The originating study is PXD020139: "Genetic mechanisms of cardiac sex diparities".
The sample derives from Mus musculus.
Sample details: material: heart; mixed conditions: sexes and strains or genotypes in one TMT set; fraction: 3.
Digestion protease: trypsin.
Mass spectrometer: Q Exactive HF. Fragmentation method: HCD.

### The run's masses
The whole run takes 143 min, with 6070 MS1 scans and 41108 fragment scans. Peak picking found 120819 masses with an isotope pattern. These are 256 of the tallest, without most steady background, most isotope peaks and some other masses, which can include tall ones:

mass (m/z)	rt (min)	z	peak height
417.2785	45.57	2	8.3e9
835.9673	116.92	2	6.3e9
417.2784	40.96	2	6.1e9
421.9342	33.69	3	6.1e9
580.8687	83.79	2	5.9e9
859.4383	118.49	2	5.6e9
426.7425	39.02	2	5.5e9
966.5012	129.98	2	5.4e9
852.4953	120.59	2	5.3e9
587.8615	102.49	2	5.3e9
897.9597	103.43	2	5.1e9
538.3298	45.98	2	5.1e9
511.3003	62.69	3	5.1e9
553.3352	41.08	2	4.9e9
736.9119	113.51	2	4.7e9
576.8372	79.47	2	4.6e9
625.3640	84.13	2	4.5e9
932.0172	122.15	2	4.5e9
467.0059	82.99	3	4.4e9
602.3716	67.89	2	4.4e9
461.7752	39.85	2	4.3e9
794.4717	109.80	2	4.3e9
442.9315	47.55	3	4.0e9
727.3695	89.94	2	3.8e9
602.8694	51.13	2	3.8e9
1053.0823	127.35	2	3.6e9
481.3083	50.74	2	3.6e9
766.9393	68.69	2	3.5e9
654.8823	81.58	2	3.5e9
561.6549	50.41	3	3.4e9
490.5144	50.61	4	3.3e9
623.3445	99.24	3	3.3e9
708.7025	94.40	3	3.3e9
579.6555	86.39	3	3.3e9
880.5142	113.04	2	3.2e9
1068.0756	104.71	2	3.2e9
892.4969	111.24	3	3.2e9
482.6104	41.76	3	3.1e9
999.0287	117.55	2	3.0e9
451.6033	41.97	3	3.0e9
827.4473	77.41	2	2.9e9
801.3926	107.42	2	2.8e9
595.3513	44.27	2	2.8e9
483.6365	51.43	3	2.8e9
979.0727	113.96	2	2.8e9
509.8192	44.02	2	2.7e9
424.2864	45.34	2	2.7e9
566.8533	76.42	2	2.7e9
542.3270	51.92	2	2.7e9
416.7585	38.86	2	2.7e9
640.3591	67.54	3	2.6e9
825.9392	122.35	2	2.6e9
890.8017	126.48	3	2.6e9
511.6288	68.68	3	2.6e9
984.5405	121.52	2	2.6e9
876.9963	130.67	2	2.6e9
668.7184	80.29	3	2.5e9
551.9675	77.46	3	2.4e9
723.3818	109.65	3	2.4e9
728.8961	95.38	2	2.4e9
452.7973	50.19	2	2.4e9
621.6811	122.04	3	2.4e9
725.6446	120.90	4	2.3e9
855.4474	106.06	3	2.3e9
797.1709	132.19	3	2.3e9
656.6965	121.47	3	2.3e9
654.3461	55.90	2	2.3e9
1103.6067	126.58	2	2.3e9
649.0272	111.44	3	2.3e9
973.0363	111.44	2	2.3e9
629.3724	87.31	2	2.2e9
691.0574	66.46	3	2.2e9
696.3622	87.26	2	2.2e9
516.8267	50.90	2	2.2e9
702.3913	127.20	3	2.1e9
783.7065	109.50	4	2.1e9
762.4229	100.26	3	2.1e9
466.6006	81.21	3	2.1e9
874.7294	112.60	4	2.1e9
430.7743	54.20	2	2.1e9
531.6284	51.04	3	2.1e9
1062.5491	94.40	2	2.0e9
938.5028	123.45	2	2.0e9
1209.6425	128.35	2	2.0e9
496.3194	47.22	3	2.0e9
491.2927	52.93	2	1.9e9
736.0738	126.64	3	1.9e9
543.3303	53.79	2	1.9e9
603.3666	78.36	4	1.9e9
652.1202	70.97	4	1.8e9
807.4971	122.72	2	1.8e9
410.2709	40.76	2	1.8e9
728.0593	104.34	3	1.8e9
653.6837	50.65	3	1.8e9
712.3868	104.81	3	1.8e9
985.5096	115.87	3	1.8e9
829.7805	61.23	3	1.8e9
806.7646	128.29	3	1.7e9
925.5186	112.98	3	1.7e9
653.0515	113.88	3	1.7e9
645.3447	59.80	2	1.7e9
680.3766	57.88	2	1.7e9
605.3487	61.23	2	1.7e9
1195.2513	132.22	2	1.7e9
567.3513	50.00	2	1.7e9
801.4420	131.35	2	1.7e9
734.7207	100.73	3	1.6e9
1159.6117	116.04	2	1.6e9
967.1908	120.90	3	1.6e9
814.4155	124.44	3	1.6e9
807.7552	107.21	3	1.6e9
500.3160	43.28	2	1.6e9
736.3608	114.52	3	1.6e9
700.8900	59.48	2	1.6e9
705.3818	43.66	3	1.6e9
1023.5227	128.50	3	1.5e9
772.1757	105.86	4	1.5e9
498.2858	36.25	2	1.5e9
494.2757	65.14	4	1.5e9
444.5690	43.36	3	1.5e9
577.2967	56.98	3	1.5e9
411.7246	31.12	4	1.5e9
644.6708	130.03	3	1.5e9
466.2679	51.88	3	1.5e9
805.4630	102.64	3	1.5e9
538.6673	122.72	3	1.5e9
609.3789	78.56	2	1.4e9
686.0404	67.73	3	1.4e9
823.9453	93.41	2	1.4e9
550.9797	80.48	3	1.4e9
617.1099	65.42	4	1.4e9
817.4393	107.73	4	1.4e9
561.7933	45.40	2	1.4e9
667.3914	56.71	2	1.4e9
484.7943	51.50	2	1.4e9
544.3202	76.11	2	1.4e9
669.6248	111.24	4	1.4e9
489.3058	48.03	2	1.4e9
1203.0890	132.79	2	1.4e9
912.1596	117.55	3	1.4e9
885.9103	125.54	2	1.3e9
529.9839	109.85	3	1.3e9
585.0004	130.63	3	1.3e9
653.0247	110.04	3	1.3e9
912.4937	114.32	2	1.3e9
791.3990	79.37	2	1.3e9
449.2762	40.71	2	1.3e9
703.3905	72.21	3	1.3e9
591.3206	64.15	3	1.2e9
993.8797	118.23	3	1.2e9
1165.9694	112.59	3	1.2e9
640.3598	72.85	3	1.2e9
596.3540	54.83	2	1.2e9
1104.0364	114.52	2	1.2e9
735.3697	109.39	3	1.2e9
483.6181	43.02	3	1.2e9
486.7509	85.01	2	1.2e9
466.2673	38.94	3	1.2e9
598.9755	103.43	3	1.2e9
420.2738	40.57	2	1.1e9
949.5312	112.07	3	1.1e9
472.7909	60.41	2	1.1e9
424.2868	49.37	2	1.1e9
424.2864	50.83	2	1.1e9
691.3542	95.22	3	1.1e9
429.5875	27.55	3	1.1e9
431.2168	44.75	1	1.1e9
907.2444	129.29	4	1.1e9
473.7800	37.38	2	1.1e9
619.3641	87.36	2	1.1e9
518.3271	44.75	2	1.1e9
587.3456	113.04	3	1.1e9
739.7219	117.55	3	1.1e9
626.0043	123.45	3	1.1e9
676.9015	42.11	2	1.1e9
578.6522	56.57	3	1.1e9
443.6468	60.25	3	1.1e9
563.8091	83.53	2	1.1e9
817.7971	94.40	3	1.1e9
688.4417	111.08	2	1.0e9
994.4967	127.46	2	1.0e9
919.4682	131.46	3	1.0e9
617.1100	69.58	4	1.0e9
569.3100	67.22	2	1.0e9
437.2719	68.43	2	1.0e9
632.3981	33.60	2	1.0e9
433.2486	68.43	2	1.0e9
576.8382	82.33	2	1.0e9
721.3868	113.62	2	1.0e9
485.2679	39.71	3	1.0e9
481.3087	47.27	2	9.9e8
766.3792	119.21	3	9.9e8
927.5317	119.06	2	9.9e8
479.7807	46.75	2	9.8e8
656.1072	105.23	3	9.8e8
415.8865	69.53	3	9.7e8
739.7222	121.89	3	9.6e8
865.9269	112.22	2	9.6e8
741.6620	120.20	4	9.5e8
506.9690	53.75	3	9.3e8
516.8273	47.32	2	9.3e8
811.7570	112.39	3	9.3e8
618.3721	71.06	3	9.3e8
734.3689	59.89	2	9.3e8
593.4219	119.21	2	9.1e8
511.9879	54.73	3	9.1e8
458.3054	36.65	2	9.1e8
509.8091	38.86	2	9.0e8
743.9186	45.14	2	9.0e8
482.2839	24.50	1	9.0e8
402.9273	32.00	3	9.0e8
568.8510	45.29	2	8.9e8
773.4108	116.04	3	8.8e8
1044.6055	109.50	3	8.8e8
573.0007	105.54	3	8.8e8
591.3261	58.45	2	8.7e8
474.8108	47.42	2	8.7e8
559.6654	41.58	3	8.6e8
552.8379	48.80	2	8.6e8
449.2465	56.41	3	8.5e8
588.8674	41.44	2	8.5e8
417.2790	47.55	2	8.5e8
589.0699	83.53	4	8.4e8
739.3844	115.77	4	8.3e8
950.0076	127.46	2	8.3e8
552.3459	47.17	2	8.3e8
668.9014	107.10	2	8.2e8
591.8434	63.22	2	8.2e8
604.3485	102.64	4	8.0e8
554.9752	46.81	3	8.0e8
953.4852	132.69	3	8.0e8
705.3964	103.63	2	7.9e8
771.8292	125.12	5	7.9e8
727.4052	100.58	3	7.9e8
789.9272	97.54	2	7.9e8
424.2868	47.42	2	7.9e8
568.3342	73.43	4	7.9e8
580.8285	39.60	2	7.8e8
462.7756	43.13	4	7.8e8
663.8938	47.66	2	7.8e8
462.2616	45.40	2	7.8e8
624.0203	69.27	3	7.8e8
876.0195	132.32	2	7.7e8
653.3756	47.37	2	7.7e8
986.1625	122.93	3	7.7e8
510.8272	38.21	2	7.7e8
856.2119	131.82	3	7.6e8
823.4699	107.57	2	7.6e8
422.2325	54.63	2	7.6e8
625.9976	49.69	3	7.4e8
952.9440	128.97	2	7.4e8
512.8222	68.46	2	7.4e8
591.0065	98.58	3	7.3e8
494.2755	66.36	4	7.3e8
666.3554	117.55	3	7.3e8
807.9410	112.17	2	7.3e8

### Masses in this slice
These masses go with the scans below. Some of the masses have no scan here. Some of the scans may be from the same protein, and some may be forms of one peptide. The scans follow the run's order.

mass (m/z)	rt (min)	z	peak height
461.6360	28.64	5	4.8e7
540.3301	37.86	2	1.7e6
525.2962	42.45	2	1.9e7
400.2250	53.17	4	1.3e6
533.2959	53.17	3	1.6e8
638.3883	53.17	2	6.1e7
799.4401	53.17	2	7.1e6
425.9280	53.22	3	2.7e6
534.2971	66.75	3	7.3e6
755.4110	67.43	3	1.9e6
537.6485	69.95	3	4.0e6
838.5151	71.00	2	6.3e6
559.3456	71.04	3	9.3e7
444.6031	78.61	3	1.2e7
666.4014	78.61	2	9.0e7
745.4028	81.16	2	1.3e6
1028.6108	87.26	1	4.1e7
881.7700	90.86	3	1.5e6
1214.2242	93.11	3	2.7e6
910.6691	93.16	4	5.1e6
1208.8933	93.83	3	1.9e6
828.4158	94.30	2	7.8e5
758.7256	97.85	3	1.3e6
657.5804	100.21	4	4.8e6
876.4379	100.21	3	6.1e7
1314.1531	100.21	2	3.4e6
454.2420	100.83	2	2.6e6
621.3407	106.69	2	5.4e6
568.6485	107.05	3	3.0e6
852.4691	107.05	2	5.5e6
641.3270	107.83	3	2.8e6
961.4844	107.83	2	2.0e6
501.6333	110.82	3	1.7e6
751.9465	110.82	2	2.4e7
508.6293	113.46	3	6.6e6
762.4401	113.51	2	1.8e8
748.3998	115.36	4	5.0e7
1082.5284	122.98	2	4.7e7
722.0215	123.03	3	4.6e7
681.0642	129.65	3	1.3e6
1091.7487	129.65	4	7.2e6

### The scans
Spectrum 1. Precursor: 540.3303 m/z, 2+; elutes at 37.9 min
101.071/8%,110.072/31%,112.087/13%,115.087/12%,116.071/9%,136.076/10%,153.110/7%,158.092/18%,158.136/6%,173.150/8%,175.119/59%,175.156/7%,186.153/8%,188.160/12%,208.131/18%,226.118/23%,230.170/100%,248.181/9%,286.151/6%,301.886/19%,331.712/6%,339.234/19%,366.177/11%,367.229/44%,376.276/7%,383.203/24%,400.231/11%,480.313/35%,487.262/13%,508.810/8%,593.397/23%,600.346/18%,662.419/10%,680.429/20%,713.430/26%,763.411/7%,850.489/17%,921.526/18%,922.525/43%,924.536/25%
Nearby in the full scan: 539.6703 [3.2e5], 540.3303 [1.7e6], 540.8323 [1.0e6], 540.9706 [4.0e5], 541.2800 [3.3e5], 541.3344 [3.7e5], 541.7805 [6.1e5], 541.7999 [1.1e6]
Peptide call: (tmt)-HLLSPQR
How sure: 99%
Peak annotations: 101.071 immonium Q, 110.072 immonium H, 112.087 immonium R-17, 158.092 y1-17, 175.119 y1, 226.118 int(PQ), 230.170 tag ion, 286.151 y2-17, 331.712 b4-18^2, 339.234 a1, 367.229 b1, 383.203 y3-17, 400.231 y3, 480.313 b2, 487.262 y4, 593.397 b3, 600.346 y5, 662.419 b4-18, 680.429 b4, 713.430 y6

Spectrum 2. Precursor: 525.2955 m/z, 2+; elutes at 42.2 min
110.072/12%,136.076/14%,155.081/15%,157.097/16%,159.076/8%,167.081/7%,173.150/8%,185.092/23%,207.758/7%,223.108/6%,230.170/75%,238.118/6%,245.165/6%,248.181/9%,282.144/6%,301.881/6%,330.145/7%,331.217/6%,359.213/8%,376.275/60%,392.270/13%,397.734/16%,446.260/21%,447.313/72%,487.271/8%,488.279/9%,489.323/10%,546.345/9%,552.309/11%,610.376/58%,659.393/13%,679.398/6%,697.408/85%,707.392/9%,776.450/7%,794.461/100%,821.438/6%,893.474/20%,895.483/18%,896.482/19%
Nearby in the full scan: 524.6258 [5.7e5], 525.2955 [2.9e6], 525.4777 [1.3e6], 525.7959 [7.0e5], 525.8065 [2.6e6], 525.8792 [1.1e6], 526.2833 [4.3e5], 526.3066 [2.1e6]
Peptide call: TGPPSYAK(tmt)
How sure: 99%
Peak annotations: 136.076 immonium Y, 155.081 int(GP), 157.097 int(PS-28), 159.076 b2, 167.081 int(PS-18), 185.092 int(PS), 230.170 tag ion, 238.118 b3-18, 282.144 int(PPS), 376.275 y1, 397.734 y5^2, 446.260 y6^2, 447.313 y2, 610.376 y3, 679.398 y4-18, 697.408 y4, 776.450 y5-18, 794.461 y5

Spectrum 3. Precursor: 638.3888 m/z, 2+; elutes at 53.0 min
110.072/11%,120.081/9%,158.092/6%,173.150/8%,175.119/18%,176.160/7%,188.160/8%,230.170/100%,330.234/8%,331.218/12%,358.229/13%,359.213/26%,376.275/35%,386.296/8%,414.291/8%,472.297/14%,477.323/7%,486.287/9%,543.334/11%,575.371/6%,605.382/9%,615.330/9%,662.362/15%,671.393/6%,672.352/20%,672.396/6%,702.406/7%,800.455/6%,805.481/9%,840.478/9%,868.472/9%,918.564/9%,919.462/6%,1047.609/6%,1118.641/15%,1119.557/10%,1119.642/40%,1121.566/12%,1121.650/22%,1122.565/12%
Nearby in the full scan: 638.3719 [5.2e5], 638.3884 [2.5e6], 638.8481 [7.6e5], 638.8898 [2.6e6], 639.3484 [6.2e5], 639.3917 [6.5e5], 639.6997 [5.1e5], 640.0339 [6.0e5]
Peptide call: (tmt)-ELAQGATK(tmt)
How sure: 99%
Peak annotations: 230.170 tag ion, 331.218 a1, 359.213 b1, 376.275 y1, 472.297 b2, 477.323 y2, 543.334 b3, 605.382 y4, 671.393 b4
Looks chimeric with: (tmt)-QQEGPVFSR (2+), giving 175.119 y1, 486.287 b2, 615.330 b3, 662.362 y6, 672.352 b4, 868.472 b6, 919.462 y8

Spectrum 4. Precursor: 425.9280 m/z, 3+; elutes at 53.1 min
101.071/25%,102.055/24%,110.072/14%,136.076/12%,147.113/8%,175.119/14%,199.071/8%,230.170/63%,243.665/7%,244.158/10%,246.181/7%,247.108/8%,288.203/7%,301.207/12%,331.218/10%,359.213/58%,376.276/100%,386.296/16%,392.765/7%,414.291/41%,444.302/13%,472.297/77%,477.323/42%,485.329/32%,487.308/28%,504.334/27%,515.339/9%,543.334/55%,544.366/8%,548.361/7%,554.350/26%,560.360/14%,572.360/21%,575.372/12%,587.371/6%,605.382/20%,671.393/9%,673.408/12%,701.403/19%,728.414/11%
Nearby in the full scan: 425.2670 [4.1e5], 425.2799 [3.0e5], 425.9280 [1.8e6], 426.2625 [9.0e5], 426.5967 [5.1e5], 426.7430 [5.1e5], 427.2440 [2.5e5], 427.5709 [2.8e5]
The same neutral mass as scan 3, in a different charge state and at about the same time. Shared peaks include scan 3's b1, b2, b3, b4, y1, y2 and y4.
Peptide call: (tmt)-ELAQGATK(tmt)
How sure: 99%
Peak annotations: 101.071 immonium Q, 102.055 immonium E, 230.170 tag ion, 331.218 a1, 359.213 b1, 376.276 y1, 444.302 a2, 472.297 b2, 477.323 y2, 515.339 a3, 543.334 b3, 548.361 y3, 587.371 y4-18, 605.382 y4, 671.393 b4, 728.414 b5

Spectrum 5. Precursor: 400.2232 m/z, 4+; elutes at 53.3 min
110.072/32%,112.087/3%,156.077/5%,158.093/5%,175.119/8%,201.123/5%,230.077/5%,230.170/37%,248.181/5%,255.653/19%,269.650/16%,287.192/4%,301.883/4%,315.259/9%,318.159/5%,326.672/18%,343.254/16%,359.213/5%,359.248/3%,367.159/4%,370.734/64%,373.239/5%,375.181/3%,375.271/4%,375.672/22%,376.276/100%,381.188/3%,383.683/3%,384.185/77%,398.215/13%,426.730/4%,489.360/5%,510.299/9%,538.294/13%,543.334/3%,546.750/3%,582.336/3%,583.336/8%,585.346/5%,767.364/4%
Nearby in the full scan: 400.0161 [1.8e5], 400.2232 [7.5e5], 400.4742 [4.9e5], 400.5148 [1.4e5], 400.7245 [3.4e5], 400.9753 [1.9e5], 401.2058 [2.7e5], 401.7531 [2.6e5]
Peptide call: (tmt)-GNHNDLNDLK(tmt)
How sure: 99%
Peak annotations: 110.072 immonium H, 230.077 int(ND), 230.170 tag ion, 269.650 b3^2, 287.192 b1, 318.159 b4-17^2, 326.672 b4^2, 359.248 y1-17, 373.239 a2, 375.181 b5-18^2, 375.672 b5-17^2, 376.276 y1, 384.185 b5^2, 489.360 y2, 510.299 a3, 538.294 b3, 546.750 b8-17^2, 767.364 b5

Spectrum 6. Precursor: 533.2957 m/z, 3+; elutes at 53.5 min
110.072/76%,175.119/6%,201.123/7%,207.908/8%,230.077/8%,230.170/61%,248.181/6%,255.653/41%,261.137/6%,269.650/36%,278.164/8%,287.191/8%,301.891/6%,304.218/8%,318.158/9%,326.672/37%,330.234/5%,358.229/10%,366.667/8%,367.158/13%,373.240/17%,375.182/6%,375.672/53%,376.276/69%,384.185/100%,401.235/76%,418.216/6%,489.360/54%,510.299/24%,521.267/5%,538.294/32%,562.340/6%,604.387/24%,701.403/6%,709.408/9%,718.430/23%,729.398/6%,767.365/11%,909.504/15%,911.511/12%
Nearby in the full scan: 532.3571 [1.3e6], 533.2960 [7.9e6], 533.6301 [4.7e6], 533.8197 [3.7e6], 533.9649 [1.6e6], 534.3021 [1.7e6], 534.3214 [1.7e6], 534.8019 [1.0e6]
The same neutral mass as scan 5, at another charge and at about the same time. Shared peaks include scan 5's b1, b3, b3^2, b4^2, b5, b5^2, y1 and y2.
Peptide call: (tmt)-GNHNDLNDLK(tmt)
How sure: 99%
Peak annotations: 110.072 immonium H, 230.077 int(ND), 230.170 tag ion, 261.137 b3-17^2, 269.650 b3^2, 287.191 b1, 318.158 b4-17^2, 326.672 b4^2, 373.240 a2, 375.182 b5-18^2, 375.672 b5-17^2, 376.276 y1, 384.185 b5^2, 401.235 b2, 489.360 y2, 510.299 a3, 521.267 b3-17, 538.294 b3, 604.387 y3, 701.403 y4-17, 718.430 y4, 767.365 b5

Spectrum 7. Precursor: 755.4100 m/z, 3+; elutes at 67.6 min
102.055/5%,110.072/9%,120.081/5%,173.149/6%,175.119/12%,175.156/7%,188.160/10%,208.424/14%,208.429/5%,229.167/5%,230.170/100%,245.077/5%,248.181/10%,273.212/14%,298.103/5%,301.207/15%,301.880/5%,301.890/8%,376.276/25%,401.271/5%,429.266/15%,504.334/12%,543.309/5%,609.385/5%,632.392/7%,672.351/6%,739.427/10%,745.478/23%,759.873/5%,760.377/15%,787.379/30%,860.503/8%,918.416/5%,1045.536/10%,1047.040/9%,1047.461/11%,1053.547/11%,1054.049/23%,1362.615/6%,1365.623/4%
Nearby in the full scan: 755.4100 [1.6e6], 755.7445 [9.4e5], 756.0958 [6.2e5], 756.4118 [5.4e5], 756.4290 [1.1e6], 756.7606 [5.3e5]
Peptide call: (tmt)-AQNEDMEK(tmt)DLQQK(tmt)
How sure: 99%
Peak annotations: 102.055 immonium E, 230.170 tag ion, 245.077 int(ED), 273.212 a1, 301.207 b1, 376.276 y1, 401.271 a2, 429.266 b2, 504.334 y2, 543.309 b3, 609.385 y6^2, 632.392 y3, 672.351 b4, 739.427 y8^2, 745.478 y4, 760.377 b9^2, 787.379 b5, 860.503 y5, 918.416 b6, 1047.461 b7

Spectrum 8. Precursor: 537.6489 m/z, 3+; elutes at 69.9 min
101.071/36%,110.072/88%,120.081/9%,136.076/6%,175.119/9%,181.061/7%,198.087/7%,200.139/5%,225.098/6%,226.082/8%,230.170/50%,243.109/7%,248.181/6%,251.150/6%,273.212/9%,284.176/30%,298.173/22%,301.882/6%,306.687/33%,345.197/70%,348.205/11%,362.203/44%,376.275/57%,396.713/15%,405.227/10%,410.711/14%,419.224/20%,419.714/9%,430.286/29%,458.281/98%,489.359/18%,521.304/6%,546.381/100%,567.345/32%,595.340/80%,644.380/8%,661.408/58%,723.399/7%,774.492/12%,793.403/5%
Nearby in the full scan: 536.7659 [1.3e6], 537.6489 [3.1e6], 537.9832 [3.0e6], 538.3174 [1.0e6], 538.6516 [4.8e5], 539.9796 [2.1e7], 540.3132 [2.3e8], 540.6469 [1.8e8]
Peptide call: (tmt)-DLHQNLDGLK(tmt)
How sure: 99%
Peak annotations: 101.071 immonium Q, 110.072 immonium H, 230.170 tag ion, 243.109 int(QN), 251.150 int(LH), 298.173 b3^2, 345.197 b1, 362.203 b4^2, 376.275 y1, 410.711 b5-17^2, 419.224 b5^2, 430.286 a2, 458.281 b2, 489.359 y2, 546.381 y3, 567.345 a3, 595.340 b3, 644.380 y4-17, 661.408 y4, 723.399 b4, 774.492 y5

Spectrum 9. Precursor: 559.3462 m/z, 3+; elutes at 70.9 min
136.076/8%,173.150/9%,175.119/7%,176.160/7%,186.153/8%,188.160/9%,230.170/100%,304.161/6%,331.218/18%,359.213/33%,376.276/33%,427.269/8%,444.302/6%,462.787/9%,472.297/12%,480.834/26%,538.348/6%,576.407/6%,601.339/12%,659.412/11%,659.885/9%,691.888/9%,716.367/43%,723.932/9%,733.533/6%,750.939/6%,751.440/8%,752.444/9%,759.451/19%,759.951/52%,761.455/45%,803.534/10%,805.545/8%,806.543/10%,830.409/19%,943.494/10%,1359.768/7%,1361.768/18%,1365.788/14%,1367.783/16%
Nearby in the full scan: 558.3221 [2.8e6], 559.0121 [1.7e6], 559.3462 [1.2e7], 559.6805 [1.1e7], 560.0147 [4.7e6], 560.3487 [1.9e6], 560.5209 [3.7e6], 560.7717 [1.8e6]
Peptide call: (tmt)-ELEDNLK(tmt)K(tmt)
How sure: 99%
Peak annotations: 230.170 tag ion, 331.218 a1, 359.213 b1, 376.276 y1, 444.302 a2, 472.297 b2, 480.834 y4^2, 538.348 y5^2, 601.339 b3, 659.412 y7^2, 716.367 b4, 733.533 y2, 830.409 b5, 943.494 b6

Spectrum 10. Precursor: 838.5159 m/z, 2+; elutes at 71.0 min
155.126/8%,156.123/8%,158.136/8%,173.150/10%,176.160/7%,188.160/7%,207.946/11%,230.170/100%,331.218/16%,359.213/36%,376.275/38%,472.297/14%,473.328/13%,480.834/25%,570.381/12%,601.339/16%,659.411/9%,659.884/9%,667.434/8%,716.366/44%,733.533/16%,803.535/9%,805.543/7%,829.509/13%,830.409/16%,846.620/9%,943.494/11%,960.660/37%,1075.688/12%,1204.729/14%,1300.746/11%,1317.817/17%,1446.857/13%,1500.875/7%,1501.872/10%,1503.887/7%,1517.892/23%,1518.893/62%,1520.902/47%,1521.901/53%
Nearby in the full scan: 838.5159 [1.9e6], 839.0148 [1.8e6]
The same neutral mass as scan 9, at another charge and at about the same time. The peaks in common include scan 9's b3, b4, b5, b6, y1, y2, y4^2 and y7^2.
Peptide call: (tmt)-ELEDNLK(tmt)K(tmt)
How sure: 99%
Peak annotations: 230.170 tag ion, 331.218 a1, 359.213 b1, 376.275 y1, 472.297 b2, 480.834 y4^2, 601.339 b3, 659.411 y7^2, 716.366 b4, 733.533 y2, 829.509 parent-18^2, 830.409 b5, 846.620 y3, 943.494 b6, 960.660 y4, 1075.688 y5, 1204.729 y6, 1300.746 b7, 1317.817 y7

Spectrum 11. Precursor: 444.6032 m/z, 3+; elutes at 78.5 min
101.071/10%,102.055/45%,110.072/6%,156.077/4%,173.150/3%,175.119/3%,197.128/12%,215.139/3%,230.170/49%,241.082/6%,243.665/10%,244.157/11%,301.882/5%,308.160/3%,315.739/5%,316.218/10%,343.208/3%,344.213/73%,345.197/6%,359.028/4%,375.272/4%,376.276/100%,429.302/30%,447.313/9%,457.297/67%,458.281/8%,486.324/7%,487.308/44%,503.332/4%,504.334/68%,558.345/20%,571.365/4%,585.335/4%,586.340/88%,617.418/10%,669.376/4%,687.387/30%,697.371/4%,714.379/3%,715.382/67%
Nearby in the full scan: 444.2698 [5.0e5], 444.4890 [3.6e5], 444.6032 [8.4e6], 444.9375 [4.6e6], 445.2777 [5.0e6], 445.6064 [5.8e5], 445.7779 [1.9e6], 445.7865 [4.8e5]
Peptide call: (tmt)-NLEELQK(tmt)
How sure: 98%
Peak annotations: 101.071 immonium Q, 102.055 immonium E, 230.170 tag ion, 244.157 y2-17^2, 316.218 a1, 344.213 b1, 376.276 y1, 429.302 a2, 457.297 b2, 486.324 y2-18, 487.308 y2-17, 504.334 y2, 558.345 a3, 586.340 b3, 617.418 y3, 687.387 a4, 697.371 b4-18, 715.382 b4

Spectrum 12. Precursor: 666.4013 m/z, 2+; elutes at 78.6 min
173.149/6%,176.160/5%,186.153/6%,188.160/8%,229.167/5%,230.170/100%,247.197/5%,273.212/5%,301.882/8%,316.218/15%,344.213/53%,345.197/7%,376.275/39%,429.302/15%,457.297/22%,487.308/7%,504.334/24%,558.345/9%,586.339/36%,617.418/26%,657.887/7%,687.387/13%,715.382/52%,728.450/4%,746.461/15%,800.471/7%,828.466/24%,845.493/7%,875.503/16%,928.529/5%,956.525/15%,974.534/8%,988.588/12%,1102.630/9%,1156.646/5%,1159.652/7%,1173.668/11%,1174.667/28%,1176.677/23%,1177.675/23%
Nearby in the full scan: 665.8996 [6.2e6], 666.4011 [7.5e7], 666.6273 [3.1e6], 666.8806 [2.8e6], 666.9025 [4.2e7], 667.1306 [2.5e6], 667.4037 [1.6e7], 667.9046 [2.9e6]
The same neutral mass as scan 11, in a different charge state and at about the same time. Shared peaks include that scan's b1, b2, b3, b4, y1, y2 and y3.
Peptide call: (tmt)-NLEELQK(tmt)
How sure: 99%
Peak annotations: 230.170 tag ion, 316.218 a1, 344.213 b1, 376.275 y1, 429.302 a2, 457.297 b2, 487.308 y2-17, 504.334 y2, 558.345 a3, 586.339 b3, 617.418 y3, 657.887 parent-17^2, 687.387 a4, 715.382 b4, 728.450 y4-18, 746.461 y4, 800.471 a5, 828.466 b5, 875.503 y5, 928.529 a6, 956.525 b6, 988.588 y6

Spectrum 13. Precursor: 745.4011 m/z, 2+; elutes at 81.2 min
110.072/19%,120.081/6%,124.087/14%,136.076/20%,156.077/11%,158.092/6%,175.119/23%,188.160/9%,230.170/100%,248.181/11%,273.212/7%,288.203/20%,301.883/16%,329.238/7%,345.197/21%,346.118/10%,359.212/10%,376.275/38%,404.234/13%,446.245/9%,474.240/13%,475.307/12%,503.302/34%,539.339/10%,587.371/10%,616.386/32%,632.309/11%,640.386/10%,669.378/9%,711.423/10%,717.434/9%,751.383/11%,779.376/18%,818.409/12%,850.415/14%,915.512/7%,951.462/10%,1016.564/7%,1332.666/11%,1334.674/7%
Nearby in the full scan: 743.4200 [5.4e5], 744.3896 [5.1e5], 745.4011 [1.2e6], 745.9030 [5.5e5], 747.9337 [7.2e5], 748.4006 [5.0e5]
Peptide call: (tmt)-DETGFATYK(tmt)
How sure: 99%
Peak annotations: 120.081 immonium F, 136.076 immonium Y, 230.170 tag ion, 345.197 b1, 376.275 y1, 446.245 a2, 474.240 b2, 539.339 y2, 632.309 b4, 640.386 y3, 711.423 y4, 751.383 a5, 779.376 b5, 850.415 b6, 915.512 y6, 951.462 b7, 1016.564 y7

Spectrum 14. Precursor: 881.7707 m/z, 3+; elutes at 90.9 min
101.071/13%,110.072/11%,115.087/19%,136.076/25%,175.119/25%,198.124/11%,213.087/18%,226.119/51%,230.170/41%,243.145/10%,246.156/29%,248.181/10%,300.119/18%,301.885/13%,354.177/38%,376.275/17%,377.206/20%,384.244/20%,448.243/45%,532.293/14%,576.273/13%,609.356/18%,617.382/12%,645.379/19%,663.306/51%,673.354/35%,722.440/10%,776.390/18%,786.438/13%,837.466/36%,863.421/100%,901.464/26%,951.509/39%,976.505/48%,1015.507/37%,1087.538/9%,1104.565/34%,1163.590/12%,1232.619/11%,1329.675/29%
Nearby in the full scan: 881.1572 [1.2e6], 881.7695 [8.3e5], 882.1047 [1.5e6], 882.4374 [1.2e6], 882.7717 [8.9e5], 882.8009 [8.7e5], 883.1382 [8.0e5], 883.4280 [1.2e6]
Peptide call: (tmt)-M(ox)APQLDNPDSPQQISISNSEAR
How sure: 99%
Peak annotations: 101.071 immonium Q, 175.119 y1, 198.124 int(PQ-28), 213.087 int(PD), 226.119 int(PQ), 230.170 tag ion, 246.156 y2, 300.119 int(PDS), 354.177 int(PQQ), 377.206 b1, 384.244 b2-64, 448.243 b2, 576.273 y5, 609.356 b4-64, 663.306 y6, 673.354 b4, 722.440 b5-64, 776.390 y7, 786.438 b5, 837.466 b6-64, 863.421 y8, 901.464 b6, 951.509 b7-64, 976.505 y9, 1015.507 b7, 1087.538 y10-17, 1104.565 y10, 1163.590 b9-64, 1232.619 y11, 1329.675 y12

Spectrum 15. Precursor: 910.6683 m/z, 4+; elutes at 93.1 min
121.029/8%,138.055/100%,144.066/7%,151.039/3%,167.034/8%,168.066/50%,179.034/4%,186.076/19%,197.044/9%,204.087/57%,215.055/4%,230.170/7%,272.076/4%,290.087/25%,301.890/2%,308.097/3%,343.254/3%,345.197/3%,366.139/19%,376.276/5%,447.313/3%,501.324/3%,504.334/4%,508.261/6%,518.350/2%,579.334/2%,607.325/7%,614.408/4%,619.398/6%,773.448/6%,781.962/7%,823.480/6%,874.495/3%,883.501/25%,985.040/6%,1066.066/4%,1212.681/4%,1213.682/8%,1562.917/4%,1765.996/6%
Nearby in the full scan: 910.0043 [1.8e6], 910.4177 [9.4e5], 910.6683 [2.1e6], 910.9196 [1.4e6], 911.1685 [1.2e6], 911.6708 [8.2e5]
Peptide call: (tmt)-LSAITN(HexNAc4Hex4NeuGc2)DTAAK(tmt) as its M+2 isotope
How sure: 90%
Peak annotations: 138.055 ox HexNAc fragment, 144.066 ox HexNAc fragment, 168.066 ox HexNAc-2H2O, 186.076 ox HexNAc-H2O, 204.087 ox HexNAc, 230.170 tag ion, 290.087 ox NeuGc-H2O, 308.097 ox NeuGc, 343.254 b1, 366.139 ox HexHexNAc, 376.276 y1, 447.313 y2, 501.324 b3, 518.350 y3, 614.408 b4, 619.398 y4, 781.962 Y0^2, 883.501 Y1^2, 985.040 Y2^2, 1066.066 Y3^2, 1562.917 Y0, 1765.996 Y1

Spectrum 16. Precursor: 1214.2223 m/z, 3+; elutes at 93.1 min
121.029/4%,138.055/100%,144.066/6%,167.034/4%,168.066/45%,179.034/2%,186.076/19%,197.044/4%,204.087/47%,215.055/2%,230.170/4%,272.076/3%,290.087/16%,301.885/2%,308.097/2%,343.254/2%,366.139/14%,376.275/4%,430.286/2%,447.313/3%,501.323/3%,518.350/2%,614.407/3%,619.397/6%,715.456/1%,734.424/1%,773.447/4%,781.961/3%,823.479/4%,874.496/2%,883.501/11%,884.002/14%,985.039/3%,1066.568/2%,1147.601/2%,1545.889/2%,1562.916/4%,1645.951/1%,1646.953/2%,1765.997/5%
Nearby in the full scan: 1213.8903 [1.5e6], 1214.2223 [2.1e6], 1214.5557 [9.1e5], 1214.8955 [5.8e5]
Peptide call: (tmt)-LSAITNDTAAK(tmt) carrying about 2077 Da of N-glycan of unsettled composition, taking the precursor as the M+1 isotope peak
How sure: 90%
Peak annotations: 138.055 ox HexNAc fragment, 144.066 ox HexNAc fragment, 168.066 ox HexNAc-2H2O, 186.076 ox HexNAc-H2O, 204.087 ox HexNAc, 230.170 tag ion, 343.254 b1, 366.139 ox HexHexNAc, 376.275 y1, 430.286 b2, 447.313 y2, 501.323 b3, 518.350 y3, 614.407 b4, 619.397 y4, 715.456 b5, 734.424 y5, 781.961 Y0^2, 883.501 Y1^2, 884.002 Y1^2+i, 985.039 Y2^2, 1562.916 Y0, 1765.997 Y1

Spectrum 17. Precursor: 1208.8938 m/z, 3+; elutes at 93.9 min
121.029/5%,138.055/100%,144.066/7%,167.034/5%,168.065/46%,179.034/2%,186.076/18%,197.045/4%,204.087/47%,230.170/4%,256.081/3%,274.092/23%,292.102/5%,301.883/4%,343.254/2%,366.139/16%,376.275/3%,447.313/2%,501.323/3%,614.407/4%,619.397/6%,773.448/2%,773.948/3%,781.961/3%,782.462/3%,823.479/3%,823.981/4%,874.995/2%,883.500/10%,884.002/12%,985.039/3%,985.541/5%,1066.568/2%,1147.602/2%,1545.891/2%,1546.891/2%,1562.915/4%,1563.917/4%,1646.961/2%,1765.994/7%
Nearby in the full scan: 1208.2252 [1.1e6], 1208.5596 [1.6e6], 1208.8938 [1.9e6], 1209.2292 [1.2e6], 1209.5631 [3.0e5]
Peptide call: (tmt)-LSAITNDTAAK(tmt) plus an N-glycan near 2061 Da; its composition is open, taking the precursor as the M+1 isotope peak
How sure: 90%
Peak annotations: 138.055 ox HexNAc fragment, 144.066 ox HexNAc fragment, 168.065 ox HexNAc-2H2O, 186.076 ox HexNAc-H2O, 204.087 ox HexNAc, 230.170 tag ion, 343.254 b1, 366.139 ox HexHexNAc, 376.275 y1, 447.313 y2, 501.323 b3, 614.407 b4, 619.397 y4, 781.961 Y0^2, 782.462 Y0^2+i, 883.500 Y1^2, 884.002 Y1^2+i, 985.039 Y2^2, 985.541 Y2^2+i, 1562.915 Y0, 1563.917 Y0+i, 1765.994 Y1

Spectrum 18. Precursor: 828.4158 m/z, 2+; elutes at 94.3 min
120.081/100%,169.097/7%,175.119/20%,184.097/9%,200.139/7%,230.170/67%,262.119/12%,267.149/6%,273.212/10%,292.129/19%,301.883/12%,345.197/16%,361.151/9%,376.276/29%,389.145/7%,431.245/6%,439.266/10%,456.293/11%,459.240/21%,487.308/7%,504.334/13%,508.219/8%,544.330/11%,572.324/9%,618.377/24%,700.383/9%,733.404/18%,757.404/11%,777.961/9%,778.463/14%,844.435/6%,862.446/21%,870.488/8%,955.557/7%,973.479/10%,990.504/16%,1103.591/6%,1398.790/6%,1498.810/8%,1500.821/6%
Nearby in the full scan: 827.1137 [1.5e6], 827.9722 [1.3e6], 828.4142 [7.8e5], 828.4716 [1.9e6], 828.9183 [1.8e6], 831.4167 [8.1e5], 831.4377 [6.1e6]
Peptide call: SGFFNLQEDNQK(tmt)
How sure: 99%
Peak annotations: 120.081 immonium F, 230.170 tag ion, 262.119 int(FN), 292.129 b3, 376.276 y1, 487.308 y2-17, 504.334 y2, 618.377 y3, 733.404 y4, 844.435 y5-18, 862.446 y5, 973.479 y6-17, 990.504 y6, 1103.591 y7

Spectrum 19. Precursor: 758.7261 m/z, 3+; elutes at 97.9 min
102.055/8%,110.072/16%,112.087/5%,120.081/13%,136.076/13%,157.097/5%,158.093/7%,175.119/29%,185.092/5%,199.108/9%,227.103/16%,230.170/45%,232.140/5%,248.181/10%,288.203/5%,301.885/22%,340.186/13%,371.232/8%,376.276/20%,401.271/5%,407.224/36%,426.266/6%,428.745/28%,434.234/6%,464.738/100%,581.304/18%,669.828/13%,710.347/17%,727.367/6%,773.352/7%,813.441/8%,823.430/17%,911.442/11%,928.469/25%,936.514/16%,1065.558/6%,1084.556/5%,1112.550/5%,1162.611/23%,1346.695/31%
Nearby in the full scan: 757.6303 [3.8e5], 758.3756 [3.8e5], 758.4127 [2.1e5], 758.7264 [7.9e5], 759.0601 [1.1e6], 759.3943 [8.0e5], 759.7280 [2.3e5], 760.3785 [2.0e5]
Peptide call: (tmt)-GRPSADDPSPELLEFTSAR
How sure: 99%
Peak annotations: 102.055 immonium E, 112.087 immonium R-17, 120.081 immonium F, 157.097 int(PS-28), 158.093 y1-17, 175.119 y1, 185.092 int(PS), 199.108 int(PE-28), 227.103 int(PE), 230.170 tag ion, 340.186 int(PEL), 407.224 b6^2, 426.266 b2-17, 434.234 y4, 464.738 b7^2, 581.304 y5, 669.828 b11^2, 710.347 y6, 813.441 b6, 823.430 y7, 911.442 b7-17, 928.469 b7, 936.514 y8, 1065.558 y9, 1084.556 a9, 1112.550 b9, 1162.611 y10, 1346.695 y12

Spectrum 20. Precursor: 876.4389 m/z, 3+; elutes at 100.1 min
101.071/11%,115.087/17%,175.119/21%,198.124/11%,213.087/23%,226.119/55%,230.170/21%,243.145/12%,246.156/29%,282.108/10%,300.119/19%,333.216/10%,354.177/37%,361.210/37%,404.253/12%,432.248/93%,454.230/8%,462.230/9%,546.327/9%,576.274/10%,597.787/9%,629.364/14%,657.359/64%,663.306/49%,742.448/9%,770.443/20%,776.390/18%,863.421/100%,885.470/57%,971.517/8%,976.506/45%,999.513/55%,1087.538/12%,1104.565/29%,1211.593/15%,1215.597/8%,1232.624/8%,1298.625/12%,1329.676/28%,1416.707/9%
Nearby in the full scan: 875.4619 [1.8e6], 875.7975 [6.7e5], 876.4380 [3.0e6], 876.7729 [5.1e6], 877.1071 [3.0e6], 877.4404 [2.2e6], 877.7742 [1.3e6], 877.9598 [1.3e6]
Compared with scan 14, this peptide measures about 16.00 Da lighter. The peaks in common include that scan's y5, y6, y7, y8, y9, y10, y11 and y12. Shifted by that mass: scan 14's b1 to 361.210, b2 to 432.248, b4 to 657.359, b5 to 770.443, b6 to 885.470.
Peptide call: (tmt)-MAPQLDNPDSPQQISISNSEAR
How sure: 99%
Peak annotations: 101.071 immonium Q, 175.119 y1, 198.124 int(PQ-28), 213.087 int(PD), 226.119 int(PQ), 230.170 tag ion, 246.156 y2, 282.108 int(PDS-18), 300.119 int(PDS), 333.216 a1, 354.177 int(PQQ), 361.210 b1, 404.253 a2, 432.248 b2, 454.230 int(PQLD), 462.230 y4, 576.274 y5, 629.364 a4, 657.359 b4, 663.306 y6, 742.448 a5, 770.443 b5, 776.390 y7, 863.421 y8, 885.470 b6, 971.517 a7, 976.506 y9, 999.513 b7, 1087.538 y10-17, 1104.565 y10, 1211.593 b9, 1215.597 y11-17, 1232.624 y11, 1298.625 b10, 1329.676 y12, 1416.707 y13

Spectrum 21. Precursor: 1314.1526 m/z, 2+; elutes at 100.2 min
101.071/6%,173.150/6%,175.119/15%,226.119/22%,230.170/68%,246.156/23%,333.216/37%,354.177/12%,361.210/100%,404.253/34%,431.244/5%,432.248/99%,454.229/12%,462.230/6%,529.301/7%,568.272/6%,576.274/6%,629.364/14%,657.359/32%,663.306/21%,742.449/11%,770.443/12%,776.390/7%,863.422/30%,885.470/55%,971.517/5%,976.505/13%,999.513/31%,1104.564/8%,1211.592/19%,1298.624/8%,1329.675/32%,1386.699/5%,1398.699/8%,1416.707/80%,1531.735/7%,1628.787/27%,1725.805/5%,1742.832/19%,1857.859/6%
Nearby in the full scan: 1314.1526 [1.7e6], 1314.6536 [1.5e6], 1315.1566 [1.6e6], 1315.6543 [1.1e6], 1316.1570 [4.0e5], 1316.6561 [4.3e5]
Same neutral mass as scan 20, in a different charge state and at about the same time. The peaks in common include that scan's y5, y6, y7, y8, y9, y10, y12 and y13.
Peptide call: (tmt)-MAPQLDNPDSPQQISISNSEAR
How sure: 99%
Peak annotations: 101.071 immonium Q, 175.119 y1, 226.119 int(PQ), 230.170 tag ion, 246.156 y2, 333.216 a1, 354.177 int(PQQ), 361.210 b1, 404.253 a2, 432.248 b2, 454.229 int(PQLD), 462.230 y4, 529.301 b3, 568.272 int(PQLDN), 576.274 y5, 629.364 a4, 657.359 b4, 663.306 y6, 742.449 a5, 770.443 b5, 776.390 y7, 863.422 y8, 885.470 b6, 971.517 a7, 976.505 y9, 999.513 b7, 1104.564 y10, 1211.592 b9, 1298.624 b10, 1329.675 y12, 1398.699 y13-18, 1416.707 y13, 1531.735 y14, 1628.787 y15, 1725.805 y16-17, 1742.832 y16, 1857.859 y17

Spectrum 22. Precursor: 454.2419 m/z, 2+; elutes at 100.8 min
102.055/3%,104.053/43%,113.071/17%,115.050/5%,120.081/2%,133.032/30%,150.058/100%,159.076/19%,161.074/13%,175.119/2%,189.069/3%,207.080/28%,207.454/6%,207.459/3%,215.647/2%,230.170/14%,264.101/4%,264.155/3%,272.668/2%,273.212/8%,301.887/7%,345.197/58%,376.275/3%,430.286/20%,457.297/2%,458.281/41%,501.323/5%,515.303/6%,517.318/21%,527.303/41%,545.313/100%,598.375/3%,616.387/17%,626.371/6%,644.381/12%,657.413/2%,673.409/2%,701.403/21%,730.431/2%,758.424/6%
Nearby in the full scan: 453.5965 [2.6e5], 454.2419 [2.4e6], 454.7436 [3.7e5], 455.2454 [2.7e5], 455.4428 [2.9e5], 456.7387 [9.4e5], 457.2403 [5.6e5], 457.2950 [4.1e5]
Peptide call: (tmt)-DISVGGM
How sure: 99%
Peak annotations: 104.053 immonium M, 115.050 int(GG), 150.058 y1, 189.069 y2-18, 207.080 y2, 230.170 tag ion, 264.101 y3, 345.197 b1, 430.286 a2, 458.281 b2, 517.318 a3, 527.303 b3-18, 545.313 b3, 616.387 a4, 626.371 b4-18, 644.381 b4, 673.409 a5, 701.403 b5, 730.431 a6, 758.424 b6

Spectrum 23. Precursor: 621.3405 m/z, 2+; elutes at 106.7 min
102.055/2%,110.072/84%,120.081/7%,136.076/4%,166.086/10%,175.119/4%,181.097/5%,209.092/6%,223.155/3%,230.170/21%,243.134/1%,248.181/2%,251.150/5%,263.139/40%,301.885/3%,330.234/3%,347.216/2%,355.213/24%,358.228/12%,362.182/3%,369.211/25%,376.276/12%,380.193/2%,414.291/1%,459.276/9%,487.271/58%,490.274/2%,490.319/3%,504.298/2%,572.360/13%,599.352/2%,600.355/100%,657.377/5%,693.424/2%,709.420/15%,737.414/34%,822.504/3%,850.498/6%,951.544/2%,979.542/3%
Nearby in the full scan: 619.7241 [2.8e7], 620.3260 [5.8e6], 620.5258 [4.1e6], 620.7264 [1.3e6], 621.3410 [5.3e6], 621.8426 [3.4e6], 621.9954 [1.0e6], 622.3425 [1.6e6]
Peptide call: (tmt)-QELHLEPF
How sure: 99%
Peak annotations: 102.055 immonium E, 110.072 immonium H, 120.081 immonium F, 166.086 y1, 223.155 int(LH-28), 230.170 tag ion, 243.134 int(EL), 251.150 int(LH), 263.139 y2, 330.234 a1, 358.228 b1, 362.182 int(ELH-18), 369.211 b4^2, 380.193 int(ELH), 459.276 a2, 487.271 b2, 490.274 b6^2, 572.360 a3, 600.355 b3, 709.420 a4, 737.414 b4, 822.504 a5, 850.498 b5, 951.544 a6, 979.542 b6

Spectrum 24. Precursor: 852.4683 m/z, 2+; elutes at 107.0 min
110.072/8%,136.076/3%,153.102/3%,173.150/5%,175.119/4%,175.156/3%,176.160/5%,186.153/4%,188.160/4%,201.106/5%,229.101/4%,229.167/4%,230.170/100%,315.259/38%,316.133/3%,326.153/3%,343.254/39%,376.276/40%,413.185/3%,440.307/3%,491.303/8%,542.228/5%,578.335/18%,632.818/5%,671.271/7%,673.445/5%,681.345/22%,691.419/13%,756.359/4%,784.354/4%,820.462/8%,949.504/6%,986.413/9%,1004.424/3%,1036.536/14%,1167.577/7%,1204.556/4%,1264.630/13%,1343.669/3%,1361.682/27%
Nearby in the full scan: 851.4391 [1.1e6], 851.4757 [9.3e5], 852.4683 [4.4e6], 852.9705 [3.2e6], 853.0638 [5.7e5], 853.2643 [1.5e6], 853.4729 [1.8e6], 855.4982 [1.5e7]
Peptide call: (tmt)-LPPMSEELSDK(tmt)
How sure: 99%
Peak annotations: 201.106 int(PM-28), 229.101 int(PM), 230.170 tag ion, 315.259 a1, 316.133 int(PMS), 326.153 int(PPM), 343.254 b1, 376.276 y1, 413.185 int(PPMS), 440.307 b2, 491.303 y2, 542.228 int(PPMSE), 578.335 y3, 632.818 y9^2, 671.271 int(PPMSEE), 681.345 y10^2, 691.419 y4, 820.462 y5, 949.504 y6, 1036.536 y7, 1167.577 y8, 1264.630 y9, 1343.669 y10-18, 1361.682 y10

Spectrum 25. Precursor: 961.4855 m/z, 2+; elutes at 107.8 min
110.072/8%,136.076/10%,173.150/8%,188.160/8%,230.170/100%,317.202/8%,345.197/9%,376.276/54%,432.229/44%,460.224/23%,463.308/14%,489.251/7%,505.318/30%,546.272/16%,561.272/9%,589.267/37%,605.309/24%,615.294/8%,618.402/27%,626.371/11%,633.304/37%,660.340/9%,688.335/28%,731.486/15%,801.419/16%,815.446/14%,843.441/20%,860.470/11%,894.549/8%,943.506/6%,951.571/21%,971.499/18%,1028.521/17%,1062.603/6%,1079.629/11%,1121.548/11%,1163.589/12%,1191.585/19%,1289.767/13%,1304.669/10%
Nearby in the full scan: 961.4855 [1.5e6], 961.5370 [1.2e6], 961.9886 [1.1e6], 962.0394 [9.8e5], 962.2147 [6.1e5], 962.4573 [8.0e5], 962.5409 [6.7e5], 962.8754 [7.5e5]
Peptide call: (tmt)-DDEVIC(cam)TSFYSK(tmt)
How sure: 99%
Peak annotations: 136.076 immonium Y, 230.170 tag ion, 317.202 a1, 345.197 b1, 376.276 y1, 432.229 a2, 460.224 b2, 463.308 y2, 589.267 b3, 626.371 y3, 660.340 a4, 688.335 b4, 801.419 b5, 843.441 y5-17, 860.470 y5, 943.506 y6-18, 1121.548 y7
Looks chimeric with: (tmt)-SDGGSPIQGYIIEK(tmt) (2+), giving 489.251 b3, 505.318 y2, 546.272 b4, 618.402 y3, 633.304 b5, 731.486 y4, 894.549 y5, 951.571 y6, 971.499 b8, 1028.521 b9, 1079.629 y7, 1191.585 b10, 1289.767 y9, 1304.669 b11

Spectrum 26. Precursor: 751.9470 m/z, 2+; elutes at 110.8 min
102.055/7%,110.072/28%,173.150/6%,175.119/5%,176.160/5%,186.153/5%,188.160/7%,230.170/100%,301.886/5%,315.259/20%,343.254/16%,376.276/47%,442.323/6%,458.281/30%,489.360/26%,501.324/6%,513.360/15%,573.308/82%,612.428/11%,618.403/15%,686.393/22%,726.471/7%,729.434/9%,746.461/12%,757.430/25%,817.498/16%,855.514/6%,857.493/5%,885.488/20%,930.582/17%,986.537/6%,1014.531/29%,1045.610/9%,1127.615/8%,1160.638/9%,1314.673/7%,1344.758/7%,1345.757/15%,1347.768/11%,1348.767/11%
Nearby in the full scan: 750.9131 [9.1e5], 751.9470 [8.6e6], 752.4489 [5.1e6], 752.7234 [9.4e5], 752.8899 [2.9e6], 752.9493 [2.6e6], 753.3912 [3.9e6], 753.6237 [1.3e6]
Peptide call: (tmt)-IDDLAQEIK(tmt)
How sure: 99%
Peak annotations: 102.055 immonium E, 230.170 tag ion, 315.259 a1, 343.254 b1, 376.276 y1, 458.281 b2, 489.360 y2, 573.308 b3, 618.403 y3, 686.393 b4, 729.434 y4-17, 746.461 y4, 757.430 b5, 817.498 y5, 857.493 a6, 885.488 b6, 930.582 y6, 986.537 a7, 1014.531 b7, 1045.610 y7, 1127.615 b8, 1160.638 y8

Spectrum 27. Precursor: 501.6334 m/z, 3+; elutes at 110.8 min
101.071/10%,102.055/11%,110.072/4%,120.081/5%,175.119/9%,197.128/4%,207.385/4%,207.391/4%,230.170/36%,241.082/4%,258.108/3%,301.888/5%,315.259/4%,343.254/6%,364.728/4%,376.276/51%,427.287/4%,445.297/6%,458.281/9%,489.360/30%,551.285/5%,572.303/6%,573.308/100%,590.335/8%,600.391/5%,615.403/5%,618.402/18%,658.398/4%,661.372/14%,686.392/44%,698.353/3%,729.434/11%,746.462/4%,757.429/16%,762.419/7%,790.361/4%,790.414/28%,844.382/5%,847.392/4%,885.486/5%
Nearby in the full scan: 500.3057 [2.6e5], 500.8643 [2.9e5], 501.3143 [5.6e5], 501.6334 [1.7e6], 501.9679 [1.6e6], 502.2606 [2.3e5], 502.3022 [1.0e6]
Same neutral mass as scan 26, in a different charge state and at about the same time. Shared peaks include that scan's b3, b4, b5, b6, y1, y2, y3 and y4.
Peptide call: (tmt)-IDDLAQEIK(tmt)
How sure: 99%
Peak annotations: 101.071 immonium Q, 102.055 immonium E, 230.170 tag ion, 258.108 int(QE), 315.259 a1, 343.254 b1, 364.728 y4-18^2, 376.276 y1, 458.281 b2, 489.360 y2, 572.303 y8-17^2, 573.308 b3, 600.391 y3-18, 618.402 y3, 658.398 a4, 686.392 b4, 729.434 y4-17, 746.462 y4, 757.429 b5, 885.486 b6

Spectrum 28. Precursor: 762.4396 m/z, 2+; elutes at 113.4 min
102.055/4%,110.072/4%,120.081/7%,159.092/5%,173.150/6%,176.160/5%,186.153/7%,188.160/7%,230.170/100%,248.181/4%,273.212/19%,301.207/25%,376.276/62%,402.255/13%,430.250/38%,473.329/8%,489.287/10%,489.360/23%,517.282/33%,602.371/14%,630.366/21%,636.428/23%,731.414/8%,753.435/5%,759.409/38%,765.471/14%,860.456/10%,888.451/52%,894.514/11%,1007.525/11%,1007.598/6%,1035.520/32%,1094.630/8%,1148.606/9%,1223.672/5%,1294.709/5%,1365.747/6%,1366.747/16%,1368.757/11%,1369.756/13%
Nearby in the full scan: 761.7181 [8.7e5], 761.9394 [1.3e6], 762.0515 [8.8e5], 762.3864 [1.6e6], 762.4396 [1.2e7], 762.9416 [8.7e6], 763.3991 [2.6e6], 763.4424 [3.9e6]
Peptide call: (tmt)-AESLEEFIK(tmt)
How sure: 99%
Peak annotations: 102.055 immonium E, 120.081 immonium F, 230.170 tag ion, 273.212 a1, 301.207 b1, 376.276 y1, 402.255 a2, 430.250 b2, 489.287 a3, 489.360 y2, 517.282 b3, 602.371 a4, 630.366 b4, 636.428 y3, 731.414 a5, 753.435 parent-18^2, 759.409 b5, 765.471 y4, 860.456 a6, 888.451 b6, 894.514 y5, 1007.525 a7, 1007.598 y6, 1035.520 b7, 1094.630 y7, 1148.606 b8, 1223.672 y8

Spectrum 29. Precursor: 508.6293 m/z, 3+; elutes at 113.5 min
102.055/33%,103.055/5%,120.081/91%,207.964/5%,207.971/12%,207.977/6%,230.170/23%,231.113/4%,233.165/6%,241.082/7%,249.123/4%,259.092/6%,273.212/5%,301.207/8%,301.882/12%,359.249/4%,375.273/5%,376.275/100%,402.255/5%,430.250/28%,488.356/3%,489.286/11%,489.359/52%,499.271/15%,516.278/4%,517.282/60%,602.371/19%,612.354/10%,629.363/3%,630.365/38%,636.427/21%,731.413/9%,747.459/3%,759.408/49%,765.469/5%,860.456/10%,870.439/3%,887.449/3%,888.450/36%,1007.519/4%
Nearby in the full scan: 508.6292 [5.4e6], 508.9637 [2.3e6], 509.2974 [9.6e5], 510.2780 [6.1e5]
The same neutral mass as scan 28, at another charge and at about the same time. Recurring here: that scan's b3, b4, b5, b6, y1, y2, y3 and y4.
Peptide call: (tmt)-AESLEEFIK(tmt)
How sure: 99%
Peak annotations: 102.055 immonium E, 120.081 immonium F, 230.170 tag ion, 241.082 int(EE-18), 259.092 int(EE), 273.212 a1, 301.207 b1, 359.249 y1-17, 376.275 y1, 402.255 a2, 430.250 b2, 489.286 a3, 489.359 y2, 499.271 b3-18, 517.282 b3, 602.371 a4, 612.354 b4-18, 630.365 b4, 636.427 y3, 731.413 a5, 747.459 y4-18, 759.408 b5, 765.469 y4, 860.456 a6, 870.439 b6-18, 888.450 b6

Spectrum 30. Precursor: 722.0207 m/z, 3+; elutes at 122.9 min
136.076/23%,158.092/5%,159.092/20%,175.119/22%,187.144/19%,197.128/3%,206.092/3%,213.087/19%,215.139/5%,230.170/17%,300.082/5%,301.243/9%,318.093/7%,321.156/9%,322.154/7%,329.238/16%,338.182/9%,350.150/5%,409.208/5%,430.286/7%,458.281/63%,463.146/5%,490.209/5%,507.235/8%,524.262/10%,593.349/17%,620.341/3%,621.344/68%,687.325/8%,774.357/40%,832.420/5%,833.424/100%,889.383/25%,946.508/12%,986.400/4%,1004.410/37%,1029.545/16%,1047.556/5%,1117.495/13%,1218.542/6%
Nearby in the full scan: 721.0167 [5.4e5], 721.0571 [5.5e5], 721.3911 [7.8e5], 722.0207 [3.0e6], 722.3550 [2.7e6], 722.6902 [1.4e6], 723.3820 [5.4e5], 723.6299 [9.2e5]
Peptide call: (tmt)-VEYPDLTIDDSYWYR
How sure: 99%
Peak annotations: 136.076 immonium Y, 158.092 y1-17, 159.092 immonium W, 175.119 y1, 187.144 int(LT-28), 197.128 int(LT-18), 213.087 int(PD), 215.139 int(LT), 230.170 tag ion, 300.082 int(DDS-18), 301.243 a1, 318.093 int(DDS), 321.156 y2-17, 322.154 int(YW-28), 329.238 b1, 338.182 y2, 350.150 int(YW), 430.286 a2, 458.281 b2, 507.235 y3-17, 524.262 y3, 593.349 a3, 621.344 b3, 687.325 y4, 774.357 y5, 833.424 b5, 889.383 y6, 946.508 b6, 986.400 y7-18, 1004.410 y7, 1029.545 b7-18, 1047.556 b7, 1117.495 y8, 1218.542 y9

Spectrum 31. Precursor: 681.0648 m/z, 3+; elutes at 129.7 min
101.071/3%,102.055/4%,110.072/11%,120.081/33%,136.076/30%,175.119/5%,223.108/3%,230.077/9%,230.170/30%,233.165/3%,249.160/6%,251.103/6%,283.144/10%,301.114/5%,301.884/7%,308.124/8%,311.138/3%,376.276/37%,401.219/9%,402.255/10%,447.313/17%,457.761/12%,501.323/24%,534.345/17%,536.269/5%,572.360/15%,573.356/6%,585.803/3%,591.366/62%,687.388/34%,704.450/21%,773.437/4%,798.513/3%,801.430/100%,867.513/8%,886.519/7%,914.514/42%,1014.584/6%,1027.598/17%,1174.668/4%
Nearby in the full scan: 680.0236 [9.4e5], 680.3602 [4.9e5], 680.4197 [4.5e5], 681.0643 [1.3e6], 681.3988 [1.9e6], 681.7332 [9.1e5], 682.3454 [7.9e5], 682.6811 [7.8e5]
Peptide call: (tmt)-TAVADNLLFYLGSAK(tmt)
How sure: 99%
Peak annotations: 120.081 immonium F, 136.076 immonium Y, 230.077 int(DN), 230.170 tag ion, 283.144 int(FY-28), 301.114 int(ADN), 311.138 int(FY), 376.276 y1, 402.255 b2, 447.313 y2, 501.323 b3, 534.345 y3, 572.360 b4, 573.356 y4-18, 591.366 y4, 687.388 b5, 704.450 y5, 773.437 a6, 801.430 b6, 867.513 y6, 886.519 a7, 914.514 b7, 1014.584 y7, 1027.598 b8, 1174.668 b9

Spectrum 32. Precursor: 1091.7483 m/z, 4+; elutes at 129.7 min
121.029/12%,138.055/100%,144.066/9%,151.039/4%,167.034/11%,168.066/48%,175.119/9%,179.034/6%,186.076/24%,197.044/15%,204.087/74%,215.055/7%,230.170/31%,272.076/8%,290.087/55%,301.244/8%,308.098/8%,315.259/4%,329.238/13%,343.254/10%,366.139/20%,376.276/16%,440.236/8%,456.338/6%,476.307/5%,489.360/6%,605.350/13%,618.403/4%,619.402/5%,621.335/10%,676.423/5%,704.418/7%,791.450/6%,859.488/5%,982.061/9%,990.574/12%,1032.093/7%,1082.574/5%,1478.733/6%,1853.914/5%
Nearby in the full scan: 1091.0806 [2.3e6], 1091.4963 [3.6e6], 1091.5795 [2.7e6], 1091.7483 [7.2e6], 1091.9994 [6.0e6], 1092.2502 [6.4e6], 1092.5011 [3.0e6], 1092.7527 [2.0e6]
Peptide call: no reliable match

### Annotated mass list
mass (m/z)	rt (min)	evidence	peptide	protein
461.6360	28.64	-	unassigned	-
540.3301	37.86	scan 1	(tmt)-HLLSPQR	Lama2
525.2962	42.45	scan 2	TGPPSYAK(tmt)	Lama2
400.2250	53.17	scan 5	(tmt)-GNHNDLNDLK(tmt)	Lama2
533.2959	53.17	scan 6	(tmt)-GNHNDLNDLK(tmt)	Lama2
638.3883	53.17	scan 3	(tmt)-ELAQGATK(tmt)	Lama2
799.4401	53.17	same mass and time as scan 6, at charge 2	(tmt)-GNHNDLNDLK(tmt)	Lama2
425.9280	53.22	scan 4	(tmt)-ELAQGATK(tmt)	Lama2
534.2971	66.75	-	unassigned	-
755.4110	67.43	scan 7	(tmt)-AQNEDMEK(tmt)DLQQK(tmt)	Lama2
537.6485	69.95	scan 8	(tmt)-DLHQNLDGLK(tmt)	Lama2
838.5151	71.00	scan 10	(tmt)-ELEDNLK(tmt)K(tmt)	Lama2
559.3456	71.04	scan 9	(tmt)-ELEDNLK(tmt)K(tmt)	Lama2
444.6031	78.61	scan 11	(tmt)-NLEELQK(tmt)	Lama2 (or a close relative)
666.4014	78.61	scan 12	(tmt)-NLEELQK(tmt)	Lama2 (or a close relative)
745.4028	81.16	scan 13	(tmt)-DETGFATYK(tmt)	Lama2
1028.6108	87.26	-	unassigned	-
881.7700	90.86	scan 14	(tmt)-M(ox)APQLDNPDSPQQISISNSEAR	Lama2
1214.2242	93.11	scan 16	(tmt)-LSAITNDTAAK(tmt), glycosylated (about 2077 Da of glycan, composition uncertain), taking the precursor as the M+1 isotope peak	Lama2
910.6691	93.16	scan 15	(tmt)-LSAITN(HexNAc4Hex4NeuGc2)DTAAK(tmt) as its M+2 isotope	Lama2
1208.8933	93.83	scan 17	(tmt)-LSAITNDTAAK(tmt) carrying about 2061 Da of N-glycan of unsettled composition, taking the precursor as the M+1 isotope peak	Lama2
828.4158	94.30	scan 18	SGFFNLQEDNQK(tmt)	Lama2
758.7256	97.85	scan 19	(tmt)-GRPSADDPSPELLEFTSAR	Lama2
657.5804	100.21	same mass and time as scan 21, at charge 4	(tmt)-MAPQLDNPDSPQQISISNSEAR	Lama2
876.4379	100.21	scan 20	(tmt)-MAPQLDNPDSPQQISISNSEAR	Lama2
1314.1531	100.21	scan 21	(tmt)-MAPQLDNPDSPQQISISNSEAR	Lama2
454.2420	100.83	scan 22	(tmt)-DISVGGM	Lama2 (or a close relative)
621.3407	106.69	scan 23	(tmt)-QELHLEPF	Lama2
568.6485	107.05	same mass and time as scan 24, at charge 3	(tmt)-LPPMSEELSDK(tmt)	Lama2
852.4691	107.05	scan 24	(tmt)-LPPMSEELSDK(tmt)	Lama2
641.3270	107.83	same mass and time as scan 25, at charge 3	(tmt)-DDEVIC(cam)TSFYSK(tmt)	Lama2
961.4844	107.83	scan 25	(tmt)-DDEVIC(cam)TSFYSK(tmt)	Lama2
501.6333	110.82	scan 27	(tmt)-IDDLAQEIK(tmt)	Lama2
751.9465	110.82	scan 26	(tmt)-IDDLAQEIK(tmt)	Lama2
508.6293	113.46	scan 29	(tmt)-AESLEEFIK(tmt)	Lama2
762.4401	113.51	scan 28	(tmt)-AESLEEFIK(tmt)	Lama2
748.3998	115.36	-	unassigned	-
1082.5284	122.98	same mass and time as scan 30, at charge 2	(tmt)-VEYPDLTIDDSYWYR	Lama2
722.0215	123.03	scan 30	(tmt)-VEYPDLTIDDSYWYR	Lama2
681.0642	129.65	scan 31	(tmt)-TAVADNLLFYLGSAK(tmt)	Lama2
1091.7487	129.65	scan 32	unassigned	-

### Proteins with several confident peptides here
- Scans 1, 2, 3, 4, 5, 6, 7, 8, 9, 10, 11, 12, 13, 14, 15, 16, 17, 18, 19, 20, 21, 22, 23, 24, 25, 26, 27, 28, 29, 30 and 31: 21 peptides of Laminin subunit alpha-2 (Lama2, Q60675). These scans cover residues 182-201, 217-235, 276-282, 498-509, 550-571, 1222-1229, 1259-1267, 1617-1623, 1671-1679, 1709-1715, 1759-1771, 1859-1878, 1943-1950, 1986-1995, 2019-2029, 2053-2062, 2114-2121, 2172-2186 and 2213-2227 of its 3118 residues. 2 of the peptides could also come from a close relative.